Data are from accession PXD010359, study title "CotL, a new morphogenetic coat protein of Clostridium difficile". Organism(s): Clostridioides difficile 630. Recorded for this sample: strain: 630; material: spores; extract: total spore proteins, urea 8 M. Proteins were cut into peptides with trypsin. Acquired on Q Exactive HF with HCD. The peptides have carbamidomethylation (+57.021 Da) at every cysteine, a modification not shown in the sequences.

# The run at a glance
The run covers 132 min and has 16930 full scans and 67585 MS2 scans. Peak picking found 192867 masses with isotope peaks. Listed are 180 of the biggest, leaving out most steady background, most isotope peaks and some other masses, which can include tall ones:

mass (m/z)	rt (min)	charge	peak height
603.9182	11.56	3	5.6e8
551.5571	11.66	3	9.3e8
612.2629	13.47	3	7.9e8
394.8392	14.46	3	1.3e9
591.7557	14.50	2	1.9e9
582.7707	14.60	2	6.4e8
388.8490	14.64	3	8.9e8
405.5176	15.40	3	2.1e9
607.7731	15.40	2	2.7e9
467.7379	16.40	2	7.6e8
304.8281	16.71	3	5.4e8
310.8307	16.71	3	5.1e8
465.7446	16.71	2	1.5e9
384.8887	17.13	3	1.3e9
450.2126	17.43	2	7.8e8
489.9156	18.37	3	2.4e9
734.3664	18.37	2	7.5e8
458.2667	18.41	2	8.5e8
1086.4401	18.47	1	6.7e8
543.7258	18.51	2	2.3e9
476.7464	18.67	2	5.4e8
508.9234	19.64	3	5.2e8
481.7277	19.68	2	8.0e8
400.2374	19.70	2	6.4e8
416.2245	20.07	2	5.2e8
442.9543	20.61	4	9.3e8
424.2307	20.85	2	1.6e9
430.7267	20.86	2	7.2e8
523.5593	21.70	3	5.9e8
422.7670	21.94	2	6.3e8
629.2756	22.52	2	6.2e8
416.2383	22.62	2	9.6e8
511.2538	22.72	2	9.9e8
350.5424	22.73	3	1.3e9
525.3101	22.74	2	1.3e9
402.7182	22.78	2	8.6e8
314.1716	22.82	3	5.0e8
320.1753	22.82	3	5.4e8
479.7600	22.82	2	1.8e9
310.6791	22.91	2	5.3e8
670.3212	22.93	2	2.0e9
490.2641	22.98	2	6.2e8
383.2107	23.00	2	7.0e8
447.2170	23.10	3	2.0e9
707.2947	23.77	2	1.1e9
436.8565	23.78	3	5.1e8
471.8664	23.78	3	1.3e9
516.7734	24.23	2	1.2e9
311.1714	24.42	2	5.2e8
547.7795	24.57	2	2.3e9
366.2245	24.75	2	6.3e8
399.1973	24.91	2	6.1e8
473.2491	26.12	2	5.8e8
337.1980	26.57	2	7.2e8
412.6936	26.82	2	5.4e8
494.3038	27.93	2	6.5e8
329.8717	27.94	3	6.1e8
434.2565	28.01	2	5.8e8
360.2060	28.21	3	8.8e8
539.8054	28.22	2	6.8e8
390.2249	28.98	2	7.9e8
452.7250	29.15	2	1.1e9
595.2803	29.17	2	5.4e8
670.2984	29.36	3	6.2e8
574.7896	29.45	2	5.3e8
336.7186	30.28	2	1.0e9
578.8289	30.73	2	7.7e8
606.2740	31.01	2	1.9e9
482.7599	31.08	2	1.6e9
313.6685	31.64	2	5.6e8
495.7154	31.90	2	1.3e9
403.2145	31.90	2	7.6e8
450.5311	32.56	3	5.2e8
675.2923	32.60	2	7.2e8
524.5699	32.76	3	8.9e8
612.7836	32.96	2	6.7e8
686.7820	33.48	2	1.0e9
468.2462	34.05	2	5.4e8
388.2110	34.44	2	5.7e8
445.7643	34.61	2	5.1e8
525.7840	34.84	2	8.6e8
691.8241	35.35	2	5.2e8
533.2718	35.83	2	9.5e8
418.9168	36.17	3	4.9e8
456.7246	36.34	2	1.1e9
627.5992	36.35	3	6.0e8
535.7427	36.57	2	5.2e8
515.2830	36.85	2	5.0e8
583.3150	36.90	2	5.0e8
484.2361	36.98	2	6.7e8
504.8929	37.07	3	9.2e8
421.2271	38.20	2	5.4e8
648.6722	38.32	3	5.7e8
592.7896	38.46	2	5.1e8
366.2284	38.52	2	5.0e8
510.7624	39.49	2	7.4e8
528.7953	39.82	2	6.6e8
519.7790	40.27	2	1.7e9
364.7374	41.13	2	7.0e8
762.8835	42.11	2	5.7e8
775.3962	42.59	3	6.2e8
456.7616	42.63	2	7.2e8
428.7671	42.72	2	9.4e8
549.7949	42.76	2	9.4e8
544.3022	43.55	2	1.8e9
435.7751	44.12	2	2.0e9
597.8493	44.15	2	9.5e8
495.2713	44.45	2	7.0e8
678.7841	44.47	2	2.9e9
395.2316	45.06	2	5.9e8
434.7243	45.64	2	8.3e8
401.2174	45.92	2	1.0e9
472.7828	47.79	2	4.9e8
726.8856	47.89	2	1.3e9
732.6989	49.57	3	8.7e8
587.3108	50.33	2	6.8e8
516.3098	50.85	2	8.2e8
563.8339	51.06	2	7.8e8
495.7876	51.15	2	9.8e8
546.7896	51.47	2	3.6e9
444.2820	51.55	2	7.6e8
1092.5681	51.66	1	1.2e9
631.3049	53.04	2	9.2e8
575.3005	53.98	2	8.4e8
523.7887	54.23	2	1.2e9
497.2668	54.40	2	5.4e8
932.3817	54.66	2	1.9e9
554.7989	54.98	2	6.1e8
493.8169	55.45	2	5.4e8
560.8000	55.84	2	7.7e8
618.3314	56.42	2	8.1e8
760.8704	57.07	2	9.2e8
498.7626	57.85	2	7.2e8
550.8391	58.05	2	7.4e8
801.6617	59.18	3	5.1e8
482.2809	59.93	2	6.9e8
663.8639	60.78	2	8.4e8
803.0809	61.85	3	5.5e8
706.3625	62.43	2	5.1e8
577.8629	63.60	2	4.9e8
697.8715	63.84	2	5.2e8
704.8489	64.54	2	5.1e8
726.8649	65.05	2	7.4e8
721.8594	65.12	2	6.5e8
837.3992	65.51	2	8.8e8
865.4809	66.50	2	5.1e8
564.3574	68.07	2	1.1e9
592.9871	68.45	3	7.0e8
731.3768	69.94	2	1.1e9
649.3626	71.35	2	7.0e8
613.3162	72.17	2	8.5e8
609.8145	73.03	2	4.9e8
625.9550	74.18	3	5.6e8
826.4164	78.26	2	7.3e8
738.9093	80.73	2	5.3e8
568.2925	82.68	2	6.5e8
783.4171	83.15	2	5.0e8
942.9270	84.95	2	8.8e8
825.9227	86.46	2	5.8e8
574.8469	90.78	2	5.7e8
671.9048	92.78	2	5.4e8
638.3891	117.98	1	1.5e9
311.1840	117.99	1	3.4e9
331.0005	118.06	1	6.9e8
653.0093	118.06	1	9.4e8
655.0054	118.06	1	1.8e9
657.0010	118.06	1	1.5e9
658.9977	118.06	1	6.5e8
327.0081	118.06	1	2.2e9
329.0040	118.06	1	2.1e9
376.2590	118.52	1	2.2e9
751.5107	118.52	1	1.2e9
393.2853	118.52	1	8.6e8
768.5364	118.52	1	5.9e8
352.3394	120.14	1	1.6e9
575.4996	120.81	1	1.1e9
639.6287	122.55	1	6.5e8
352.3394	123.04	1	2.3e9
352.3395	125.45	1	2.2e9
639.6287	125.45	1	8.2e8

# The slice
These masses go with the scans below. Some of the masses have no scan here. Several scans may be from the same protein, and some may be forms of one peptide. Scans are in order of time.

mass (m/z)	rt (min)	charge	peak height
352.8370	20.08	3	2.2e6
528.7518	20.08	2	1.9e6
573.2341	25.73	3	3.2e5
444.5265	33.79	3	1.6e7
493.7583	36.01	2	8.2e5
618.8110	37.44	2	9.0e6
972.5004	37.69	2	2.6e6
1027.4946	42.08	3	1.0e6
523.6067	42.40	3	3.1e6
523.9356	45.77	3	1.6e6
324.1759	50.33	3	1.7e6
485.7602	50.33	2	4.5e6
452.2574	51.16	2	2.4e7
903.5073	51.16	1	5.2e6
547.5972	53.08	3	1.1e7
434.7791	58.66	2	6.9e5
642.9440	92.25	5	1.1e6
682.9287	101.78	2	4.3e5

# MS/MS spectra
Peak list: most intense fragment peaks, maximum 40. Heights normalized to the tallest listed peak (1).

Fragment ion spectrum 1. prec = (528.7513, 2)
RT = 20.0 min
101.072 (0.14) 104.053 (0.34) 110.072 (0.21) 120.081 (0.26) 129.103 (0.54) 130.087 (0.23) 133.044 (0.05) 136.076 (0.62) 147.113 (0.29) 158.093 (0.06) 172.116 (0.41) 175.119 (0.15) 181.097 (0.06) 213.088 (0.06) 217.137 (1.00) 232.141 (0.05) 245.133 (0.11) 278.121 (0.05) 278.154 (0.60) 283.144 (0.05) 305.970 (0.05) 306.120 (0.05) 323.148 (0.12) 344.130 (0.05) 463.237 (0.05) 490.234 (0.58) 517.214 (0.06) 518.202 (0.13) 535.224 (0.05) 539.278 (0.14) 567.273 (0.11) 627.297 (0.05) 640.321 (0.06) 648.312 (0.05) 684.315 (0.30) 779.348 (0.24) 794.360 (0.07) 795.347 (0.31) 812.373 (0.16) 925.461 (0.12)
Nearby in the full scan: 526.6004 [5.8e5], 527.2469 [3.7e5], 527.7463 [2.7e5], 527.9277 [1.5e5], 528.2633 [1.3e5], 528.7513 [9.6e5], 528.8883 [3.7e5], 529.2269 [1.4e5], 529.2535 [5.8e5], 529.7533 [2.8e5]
Peaks accounted for: imm(Q) (101.072), imm(M) (104.053), imm(H) (110.072), y1-H2O (129.103), y1-NH3 (130.087), y1 (147.113), PD internal (213.088), a2 (217.137), b2 (245.133), y2 (278.154), QGH internal (323.148), PDM internal (344.130), y8++ (463.237), y4 (490.234), a5 (539.278), b5 (567.273), y5 (627.297), y6 (684.315), b7 (779.348), y7-H2O (794.360), y7-NH3 (795.347), y7 (812.373), y8 (925.461)
Top candidate: MLQGHPDMK
Conf.: secure

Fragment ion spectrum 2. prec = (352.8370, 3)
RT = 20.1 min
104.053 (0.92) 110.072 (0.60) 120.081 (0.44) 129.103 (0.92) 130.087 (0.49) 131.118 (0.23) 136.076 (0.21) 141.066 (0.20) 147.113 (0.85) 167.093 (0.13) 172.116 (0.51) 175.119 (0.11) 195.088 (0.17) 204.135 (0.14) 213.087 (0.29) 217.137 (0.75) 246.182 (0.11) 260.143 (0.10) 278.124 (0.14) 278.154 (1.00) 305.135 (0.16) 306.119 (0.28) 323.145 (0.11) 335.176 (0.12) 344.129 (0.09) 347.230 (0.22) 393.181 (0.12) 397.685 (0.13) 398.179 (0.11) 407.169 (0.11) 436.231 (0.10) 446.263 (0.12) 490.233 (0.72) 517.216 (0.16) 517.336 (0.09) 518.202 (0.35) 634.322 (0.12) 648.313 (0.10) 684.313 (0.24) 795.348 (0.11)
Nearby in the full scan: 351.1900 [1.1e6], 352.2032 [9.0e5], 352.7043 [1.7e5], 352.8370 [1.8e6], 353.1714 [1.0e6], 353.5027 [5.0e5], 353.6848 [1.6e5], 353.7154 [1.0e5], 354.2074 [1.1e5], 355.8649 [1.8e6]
The same neutral mass as scan 1, at another charge and at about the same time. Recurring here: that scan's y1, y2, y4 and y6.
Peaks accounted for: imm(M) (104.053), imm(H) (110.072), y1-H2O (129.103), y1-NH3 (130.087), y1 (147.113), GH-CO internal (167.093), GH internal (195.088), PD internal (213.087), a2 (217.137), y2-H2O (260.143), y2 (278.154), QGH internal (323.145), PDM internal (344.129), y3 (393.181), y7-H2O++ (397.685), y7-NH3++ (398.179), GHPD internal (407.169), LQGH internal (436.231), y4 (490.233), y6 (684.313), y7-NH3 (795.348)
Top candidate: MLQGHPDMK
Conf.: secure

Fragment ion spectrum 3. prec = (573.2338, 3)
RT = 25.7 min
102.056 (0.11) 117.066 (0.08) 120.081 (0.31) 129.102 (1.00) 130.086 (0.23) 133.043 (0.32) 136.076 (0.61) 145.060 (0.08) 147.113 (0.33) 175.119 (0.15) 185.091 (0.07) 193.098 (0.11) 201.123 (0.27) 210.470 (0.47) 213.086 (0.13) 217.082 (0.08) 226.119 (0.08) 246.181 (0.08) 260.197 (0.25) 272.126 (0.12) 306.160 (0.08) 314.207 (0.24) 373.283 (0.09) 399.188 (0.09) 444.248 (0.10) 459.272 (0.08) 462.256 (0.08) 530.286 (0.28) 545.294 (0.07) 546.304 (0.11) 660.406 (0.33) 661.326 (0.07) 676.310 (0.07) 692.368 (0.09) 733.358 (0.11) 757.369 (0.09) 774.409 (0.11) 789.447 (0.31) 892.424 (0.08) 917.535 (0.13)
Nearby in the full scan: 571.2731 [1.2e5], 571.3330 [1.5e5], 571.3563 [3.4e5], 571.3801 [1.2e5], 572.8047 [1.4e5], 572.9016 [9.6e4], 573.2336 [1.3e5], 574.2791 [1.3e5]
Peaks accounted for: none
Top candidate: unknown

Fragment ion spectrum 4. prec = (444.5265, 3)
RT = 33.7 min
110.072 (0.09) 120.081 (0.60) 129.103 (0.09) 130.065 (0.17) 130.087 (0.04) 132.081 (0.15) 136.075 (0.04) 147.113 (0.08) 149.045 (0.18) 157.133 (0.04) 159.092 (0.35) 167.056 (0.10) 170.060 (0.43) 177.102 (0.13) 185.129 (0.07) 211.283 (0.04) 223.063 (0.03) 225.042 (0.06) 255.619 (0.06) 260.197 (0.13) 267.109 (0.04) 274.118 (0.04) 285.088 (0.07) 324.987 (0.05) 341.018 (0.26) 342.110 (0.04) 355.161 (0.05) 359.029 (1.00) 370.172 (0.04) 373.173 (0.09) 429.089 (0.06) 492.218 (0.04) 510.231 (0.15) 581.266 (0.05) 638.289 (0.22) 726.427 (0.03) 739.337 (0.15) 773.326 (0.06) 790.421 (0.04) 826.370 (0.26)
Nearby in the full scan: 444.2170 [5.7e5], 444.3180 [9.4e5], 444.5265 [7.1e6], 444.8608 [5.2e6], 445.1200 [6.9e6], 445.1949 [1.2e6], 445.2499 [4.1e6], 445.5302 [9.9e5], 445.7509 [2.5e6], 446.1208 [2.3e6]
Peaks accounted for: none
Top candidate: unassigned

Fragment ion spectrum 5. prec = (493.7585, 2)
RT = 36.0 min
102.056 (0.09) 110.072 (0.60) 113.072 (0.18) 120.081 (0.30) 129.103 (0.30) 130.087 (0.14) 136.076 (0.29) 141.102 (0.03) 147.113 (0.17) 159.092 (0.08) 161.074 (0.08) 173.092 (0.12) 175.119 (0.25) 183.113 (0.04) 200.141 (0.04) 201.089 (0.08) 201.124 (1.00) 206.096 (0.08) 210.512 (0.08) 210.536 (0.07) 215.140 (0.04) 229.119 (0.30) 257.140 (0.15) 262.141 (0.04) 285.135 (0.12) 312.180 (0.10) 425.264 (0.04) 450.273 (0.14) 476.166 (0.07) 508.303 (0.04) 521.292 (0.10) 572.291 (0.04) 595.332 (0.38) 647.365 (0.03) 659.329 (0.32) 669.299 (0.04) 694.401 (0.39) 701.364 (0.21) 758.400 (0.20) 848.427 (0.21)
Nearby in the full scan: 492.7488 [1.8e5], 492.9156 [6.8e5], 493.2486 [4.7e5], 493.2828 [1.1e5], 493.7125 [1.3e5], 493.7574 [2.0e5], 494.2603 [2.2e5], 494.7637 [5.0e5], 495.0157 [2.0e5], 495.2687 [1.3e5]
Peaks accounted for: imm(H) (110.072), y1 (175.119), a2 (201.124), b2 (229.119), y2 (312.180), y3 (425.264), y4-CH4SO (508.303), y4 (572.291), y5-CH4SO (595.332), y5 (659.329), y6-CH4SO (694.401), y6 (758.400)
Top candidate: DIVSM(+15.99)IHR
Conf.: secure

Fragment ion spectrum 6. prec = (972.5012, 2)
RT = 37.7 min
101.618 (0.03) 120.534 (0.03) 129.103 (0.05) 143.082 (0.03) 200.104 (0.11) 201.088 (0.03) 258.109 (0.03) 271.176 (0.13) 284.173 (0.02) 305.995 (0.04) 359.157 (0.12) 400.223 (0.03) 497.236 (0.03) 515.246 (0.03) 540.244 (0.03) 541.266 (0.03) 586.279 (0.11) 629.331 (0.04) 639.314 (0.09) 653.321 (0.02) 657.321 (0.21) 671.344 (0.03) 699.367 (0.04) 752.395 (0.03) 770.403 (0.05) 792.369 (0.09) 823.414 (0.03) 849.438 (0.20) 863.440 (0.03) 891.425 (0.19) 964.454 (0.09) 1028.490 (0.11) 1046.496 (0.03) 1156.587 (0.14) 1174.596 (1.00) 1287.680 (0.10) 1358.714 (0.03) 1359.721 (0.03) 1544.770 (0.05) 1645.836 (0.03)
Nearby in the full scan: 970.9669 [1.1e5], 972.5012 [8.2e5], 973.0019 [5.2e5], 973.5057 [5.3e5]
Peaks accounted for: none
Top candidate: no peptide assigned

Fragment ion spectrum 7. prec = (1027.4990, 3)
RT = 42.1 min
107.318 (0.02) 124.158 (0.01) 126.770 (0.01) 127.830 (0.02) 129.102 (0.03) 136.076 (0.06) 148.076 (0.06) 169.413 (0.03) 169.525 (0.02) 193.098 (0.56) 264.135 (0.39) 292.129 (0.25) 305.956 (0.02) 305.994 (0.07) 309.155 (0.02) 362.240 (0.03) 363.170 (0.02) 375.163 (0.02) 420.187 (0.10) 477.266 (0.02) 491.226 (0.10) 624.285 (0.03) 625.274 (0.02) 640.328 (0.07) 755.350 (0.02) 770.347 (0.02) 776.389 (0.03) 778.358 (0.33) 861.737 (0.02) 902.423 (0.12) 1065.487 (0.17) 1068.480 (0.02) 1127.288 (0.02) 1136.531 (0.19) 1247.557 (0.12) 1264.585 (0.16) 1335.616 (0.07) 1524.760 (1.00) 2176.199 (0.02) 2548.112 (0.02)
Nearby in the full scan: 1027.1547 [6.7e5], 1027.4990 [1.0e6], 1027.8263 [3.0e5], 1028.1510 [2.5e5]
Peaks accounted for: none
Top candidate: unassigned

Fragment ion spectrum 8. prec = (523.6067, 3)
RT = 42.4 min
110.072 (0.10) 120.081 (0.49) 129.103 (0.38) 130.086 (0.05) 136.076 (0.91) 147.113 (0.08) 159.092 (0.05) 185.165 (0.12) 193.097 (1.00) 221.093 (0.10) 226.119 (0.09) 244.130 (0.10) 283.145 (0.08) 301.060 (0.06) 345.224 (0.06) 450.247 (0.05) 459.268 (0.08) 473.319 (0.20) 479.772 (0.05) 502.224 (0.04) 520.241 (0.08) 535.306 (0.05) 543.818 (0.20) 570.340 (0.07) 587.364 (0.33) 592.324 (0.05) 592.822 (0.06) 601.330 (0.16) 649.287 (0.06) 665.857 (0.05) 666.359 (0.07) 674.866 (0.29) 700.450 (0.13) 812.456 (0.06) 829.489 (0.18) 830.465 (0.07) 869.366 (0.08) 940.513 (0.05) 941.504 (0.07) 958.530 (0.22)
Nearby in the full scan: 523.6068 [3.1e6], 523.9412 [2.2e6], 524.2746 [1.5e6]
Peaks accounted for: imm(F) (120.081), y1-H2O (129.103), y1-NH3 (130.086), imm(Y) (136.076), y1 (147.113), a2 (193.097), b2 (221.093), DK internal (244.130), y11+++ (450.247), y4 (473.319), y8++ (479.772), FDKE internal (520.241), y9-NH3++ (535.306), y9++ (543.818), y5-NH3 (570.340), y5 (587.364), y10-H2O++ (592.324), y10-NH3++ (592.822), y10++ (601.330), y11-H2O++ (665.857), y11-NH3++ (666.359), y11++ (674.866), y6 (700.450), y7-NH3 (812.456), y7 (829.489), b7 (869.366), y8-H2O (940.513), y8-NH3 (941.504), y8 (958.530)
Top candidate: GYFDKEELNGLRK
Conf.: secure

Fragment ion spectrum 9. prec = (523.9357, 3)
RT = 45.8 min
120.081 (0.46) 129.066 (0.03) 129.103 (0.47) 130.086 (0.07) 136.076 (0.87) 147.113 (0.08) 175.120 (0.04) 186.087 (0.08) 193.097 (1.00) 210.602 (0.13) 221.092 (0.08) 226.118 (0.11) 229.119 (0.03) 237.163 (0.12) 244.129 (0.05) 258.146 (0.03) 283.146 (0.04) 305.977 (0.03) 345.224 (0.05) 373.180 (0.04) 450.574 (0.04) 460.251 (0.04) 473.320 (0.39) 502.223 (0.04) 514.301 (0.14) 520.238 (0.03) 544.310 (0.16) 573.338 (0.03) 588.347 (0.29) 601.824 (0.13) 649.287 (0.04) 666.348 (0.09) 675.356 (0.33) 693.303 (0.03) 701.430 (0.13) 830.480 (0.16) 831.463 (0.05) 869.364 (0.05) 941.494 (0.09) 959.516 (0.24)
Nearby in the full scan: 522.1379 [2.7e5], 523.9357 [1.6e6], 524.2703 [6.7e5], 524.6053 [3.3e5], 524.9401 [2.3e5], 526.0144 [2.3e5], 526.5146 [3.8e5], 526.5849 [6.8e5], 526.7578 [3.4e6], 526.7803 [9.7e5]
Against scan 8, this peptide measures about 0.99 Da heavier. Recurring here: that scan's b2, b7, y1 and y4. Shifted by that mass, divided by the ion's charge: that scan's y5 to 588.347, y6 to 701.430, y7 to 830.480, y8 to 959.516, y9++ to 544.310.
Peaks accounted for: imm(F) (120.081), y1-H2O (129.103), y1-NH3 (130.086), imm(Y) (136.076), y1 (147.113), a2 (193.097), b2 (221.092), LN(+0.98) internal (229.119), y4++ (237.163), DK internal (244.129), KE internal (258.146), y11+++ (450.574), y4 (473.320), FDKE internal (520.238), y9++ (544.310), y5 (588.347), y10++ (601.824), y11-H2O++ (666.348), y11++ (675.356), y6 (701.430), y7 (830.480), b7 (869.364), y8 (959.516)
Top candidate: GYFDKEELN(+0.98)GLRK
Conf.: secure

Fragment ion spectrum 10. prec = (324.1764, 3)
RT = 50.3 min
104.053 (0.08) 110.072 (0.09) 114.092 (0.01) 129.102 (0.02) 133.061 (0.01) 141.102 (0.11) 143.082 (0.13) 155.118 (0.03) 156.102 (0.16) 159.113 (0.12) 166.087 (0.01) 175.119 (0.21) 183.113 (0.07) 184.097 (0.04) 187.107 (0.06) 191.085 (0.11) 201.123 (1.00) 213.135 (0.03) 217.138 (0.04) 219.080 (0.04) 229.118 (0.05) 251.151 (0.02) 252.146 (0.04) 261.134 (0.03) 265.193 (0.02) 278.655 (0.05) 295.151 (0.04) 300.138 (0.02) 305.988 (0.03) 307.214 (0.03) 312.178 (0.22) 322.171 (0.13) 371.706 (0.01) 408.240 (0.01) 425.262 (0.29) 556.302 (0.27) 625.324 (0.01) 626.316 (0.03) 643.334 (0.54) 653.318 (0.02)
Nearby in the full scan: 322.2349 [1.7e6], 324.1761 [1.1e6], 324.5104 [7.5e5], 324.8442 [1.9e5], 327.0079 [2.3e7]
Relative to scan 5, the neutral mass is about 16.00 Da lighter. Shared peaks include that scan's b2, y1, y2 and y3. Shifted by that mass: that scan's y4 to 556.302, y5 to 643.334.
Peaks accounted for: imm(M) (104.053), imm(H) (110.072), VS-CO internal (159.113), y1 (175.119), VS internal (187.107), SM-CO internal (191.085), a2 (201.123), y3++ (213.135), SM internal (219.080), b2 (229.118), IH internal (251.151), y4++ (278.655), y2-NH3 (295.151), y2 (312.178), y5++ (322.171), y6++ (371.706), y3-NH3 (408.240), y3 (425.262), y4 (556.302), y5-H2O (625.324), y5 (643.334)
Top candidate: DIVSMIHR
Conf.: secure

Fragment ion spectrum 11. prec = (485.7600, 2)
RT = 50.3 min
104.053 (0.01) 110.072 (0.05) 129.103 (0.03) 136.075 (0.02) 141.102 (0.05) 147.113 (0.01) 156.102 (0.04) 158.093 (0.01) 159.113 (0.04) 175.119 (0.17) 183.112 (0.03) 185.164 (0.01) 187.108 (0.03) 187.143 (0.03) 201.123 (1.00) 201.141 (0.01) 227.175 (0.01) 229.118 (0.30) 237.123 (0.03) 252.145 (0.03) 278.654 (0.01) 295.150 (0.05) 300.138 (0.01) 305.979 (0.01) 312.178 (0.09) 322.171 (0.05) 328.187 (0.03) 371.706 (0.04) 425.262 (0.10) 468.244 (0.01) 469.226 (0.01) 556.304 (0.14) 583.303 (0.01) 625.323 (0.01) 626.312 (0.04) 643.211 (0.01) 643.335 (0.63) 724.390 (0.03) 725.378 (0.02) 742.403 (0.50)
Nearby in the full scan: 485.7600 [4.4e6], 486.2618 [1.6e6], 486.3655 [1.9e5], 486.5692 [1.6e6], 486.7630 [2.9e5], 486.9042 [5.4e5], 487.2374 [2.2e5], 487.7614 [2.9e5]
The same neutral mass as scan 10, in a different charge state and at about the same time. The peaks in common include scan 10's y1, y2, y3, y4, y4++, y5, y5++ and y6++.
Peaks accounted for: imm(M) (104.053), imm(H) (110.072), y1-NH3 (158.093), VS-CO internal (159.113), y1 (175.119), VS internal (187.108), a2 (201.123), b2 (229.118), y4++ (278.654), y2-NH3 (295.150), y2 (312.178), y5++ (322.171), b3 (328.187), y6++ (371.706), y3 (425.262), SMIH internal (469.226), y4 (556.304), y5-H2O (625.323), y5-NH3 (626.312), y5 (643.335), y6-H2O (724.390), y6-NH3 (725.378), y6 (742.403)
Top candidate: DIVSMIHR
Conf.: secure

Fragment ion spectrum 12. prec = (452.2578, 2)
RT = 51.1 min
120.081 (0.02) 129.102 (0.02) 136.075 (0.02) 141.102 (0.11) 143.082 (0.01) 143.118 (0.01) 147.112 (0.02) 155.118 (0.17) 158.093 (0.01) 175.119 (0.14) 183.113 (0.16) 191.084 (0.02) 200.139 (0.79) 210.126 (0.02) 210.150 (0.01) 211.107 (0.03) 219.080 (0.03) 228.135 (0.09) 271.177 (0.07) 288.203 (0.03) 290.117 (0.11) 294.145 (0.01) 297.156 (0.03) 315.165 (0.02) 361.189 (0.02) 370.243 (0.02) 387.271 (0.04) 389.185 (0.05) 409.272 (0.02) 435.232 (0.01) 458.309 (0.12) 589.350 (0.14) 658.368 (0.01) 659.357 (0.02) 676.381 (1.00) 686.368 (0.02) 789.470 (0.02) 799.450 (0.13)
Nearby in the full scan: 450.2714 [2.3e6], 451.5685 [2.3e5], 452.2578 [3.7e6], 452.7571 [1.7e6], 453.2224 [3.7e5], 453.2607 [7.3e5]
Peaks accounted for: y1-NH3 (158.093), y1 (175.119), SM-CO internal (191.084), a2 (200.139), b2-H2O (210.126), b2-NH3 (211.107), SM internal (219.080), b2 (228.135), y2-NH3 (271.177), y2 (288.203), SMA internal (290.117), b3-H2O (297.156), b3 (315.165), y3-NH3 (370.243), y3 (387.271), SMAV internal (389.185), y4 (458.309), y5 (589.350), y6-H2O (658.368), y6-NH3 (659.357), y6 (676.381), y7 (789.470)
Top candidate: NISMAVIR
Conf.: secure

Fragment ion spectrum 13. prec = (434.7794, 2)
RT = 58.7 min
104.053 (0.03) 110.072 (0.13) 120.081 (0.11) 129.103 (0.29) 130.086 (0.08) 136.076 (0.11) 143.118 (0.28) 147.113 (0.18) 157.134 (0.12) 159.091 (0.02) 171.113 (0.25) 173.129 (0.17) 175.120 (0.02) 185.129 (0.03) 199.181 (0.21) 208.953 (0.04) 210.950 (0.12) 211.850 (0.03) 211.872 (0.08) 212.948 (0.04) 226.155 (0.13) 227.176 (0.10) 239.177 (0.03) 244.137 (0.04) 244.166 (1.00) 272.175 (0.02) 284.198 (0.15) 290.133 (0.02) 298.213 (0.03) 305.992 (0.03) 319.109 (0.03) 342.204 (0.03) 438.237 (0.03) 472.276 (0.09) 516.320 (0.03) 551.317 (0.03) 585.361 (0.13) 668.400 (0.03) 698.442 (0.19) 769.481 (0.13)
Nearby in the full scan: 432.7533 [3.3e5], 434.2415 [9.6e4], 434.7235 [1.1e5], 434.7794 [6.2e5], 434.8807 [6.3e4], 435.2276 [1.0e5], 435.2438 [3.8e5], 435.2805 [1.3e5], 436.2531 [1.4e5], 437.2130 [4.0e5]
Peaks accounted for: y1-H2O (129.103), y1-NH3 (130.086), a2 (143.118), y1 (147.113), AL-CO internal (157.134), b2 (171.113), AL internal (185.129), LI-CO internal (199.181), y2-H2O (226.155), LI internal (227.176), y2 (244.166), b3 (284.198), ALI internal (298.213), IID internal (342.204), y4 (472.276), y5 (585.361), y6 (698.442), y7 (769.481)
Top candidate: VALIIDPK
Conf.: secure

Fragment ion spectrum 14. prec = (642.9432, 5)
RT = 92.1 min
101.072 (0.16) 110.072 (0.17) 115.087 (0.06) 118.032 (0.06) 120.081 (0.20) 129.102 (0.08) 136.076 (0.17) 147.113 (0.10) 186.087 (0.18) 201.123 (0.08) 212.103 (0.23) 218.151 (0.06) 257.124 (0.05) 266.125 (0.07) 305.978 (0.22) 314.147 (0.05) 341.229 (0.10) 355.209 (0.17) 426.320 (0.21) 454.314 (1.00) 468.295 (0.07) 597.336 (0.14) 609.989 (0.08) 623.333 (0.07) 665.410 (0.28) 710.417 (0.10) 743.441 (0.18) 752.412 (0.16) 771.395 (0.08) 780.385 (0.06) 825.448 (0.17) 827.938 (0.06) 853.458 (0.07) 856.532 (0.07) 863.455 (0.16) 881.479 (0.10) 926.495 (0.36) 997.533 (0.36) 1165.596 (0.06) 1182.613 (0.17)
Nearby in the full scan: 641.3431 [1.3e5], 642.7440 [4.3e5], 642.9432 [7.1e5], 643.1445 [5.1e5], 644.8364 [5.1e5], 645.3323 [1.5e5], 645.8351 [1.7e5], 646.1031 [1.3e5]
Peaks accounted for: none
Top candidate: unidentified
Seems to contain ions of: RLALPNSEIMIHQPLGGAQGQATDIEIHAK (5+), giving y1 (147.113), y2 (218.151), b3 (341.229), y3 (355.209), b4 (454.314), y4 (468.295), y5 (597.336), b6 (665.410), y6 (710.417), y7 (825.448), b8 (881.479), y8 (926.495), y9 (997.533), y11 (1182.613)

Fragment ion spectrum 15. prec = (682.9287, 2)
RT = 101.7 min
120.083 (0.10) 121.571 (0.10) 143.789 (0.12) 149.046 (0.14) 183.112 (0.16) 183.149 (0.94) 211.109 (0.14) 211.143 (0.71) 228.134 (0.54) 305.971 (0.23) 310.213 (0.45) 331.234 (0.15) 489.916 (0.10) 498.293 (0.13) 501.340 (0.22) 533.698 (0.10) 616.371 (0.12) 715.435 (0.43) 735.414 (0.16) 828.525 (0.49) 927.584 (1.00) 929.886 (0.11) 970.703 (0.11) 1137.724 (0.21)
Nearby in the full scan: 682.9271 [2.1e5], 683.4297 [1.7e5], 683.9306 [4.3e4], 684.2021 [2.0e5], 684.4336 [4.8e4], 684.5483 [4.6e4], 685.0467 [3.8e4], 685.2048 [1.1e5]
Peaks accounted for: PI-CO internal (183.149), b2-NH3 (211.109), PI internal (211.143), b2 (228.134), PIV internal (310.213), y3 (331.234), y5 (501.340), y6 (616.371), y7 (715.435), y8 (828.525), y9 (927.584), y11 (1137.724)
Top candidate: LNPIVLVDGILAK
Conf.: secure

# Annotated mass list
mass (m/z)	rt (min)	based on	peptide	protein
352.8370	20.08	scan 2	MLQGHPDMK	tkt3
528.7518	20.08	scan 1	MLQGHPDMK	tkt3
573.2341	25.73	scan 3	unassigned	-
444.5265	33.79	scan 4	unassigned	-
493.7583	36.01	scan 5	DIVSM(+15.99)IHR	tkt3
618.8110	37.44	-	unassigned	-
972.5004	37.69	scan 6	unassigned	-
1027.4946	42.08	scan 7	unassigned	-
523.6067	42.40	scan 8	GYFDKEELNGLRK	tkt3
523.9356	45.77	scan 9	GYFDKEELN(+0.98)GLRK	tkt3
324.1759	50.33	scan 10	DIVSMIHR	tkt3
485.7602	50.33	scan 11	DIVSMIHR	tkt3
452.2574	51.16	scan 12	NISMAVIR	rex
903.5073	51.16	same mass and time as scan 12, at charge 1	NISMAVIR	rex
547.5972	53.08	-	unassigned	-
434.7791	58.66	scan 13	VALIIDPK	Selenium-dependent molybdenum hydroxylase system protein, YqeB family (Q180X6)
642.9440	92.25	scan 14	unassigned	-
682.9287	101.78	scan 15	LNPIVLVDGILAK	Selenium-dependent molybdenum hydroxylase system protein, YqeB family (Q180X6)

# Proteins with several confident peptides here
- Scans 1, 2, 5, 8, 9, 10 and 11: 3 peptides of Transketolase, thiamine diphosphate binding subunit (tkt3, Q180V7). These scans cover residues 17-24, 82-94 and 98-106 of its 275 residues.
- Scans 13 and 15: 2 peptides of Selenium-dependent molybdenum hydroxylase system protein, YqeB family (CD630_34780, Q180X6). These scans cover residues 79-86 and 93-105 of its 271 residues.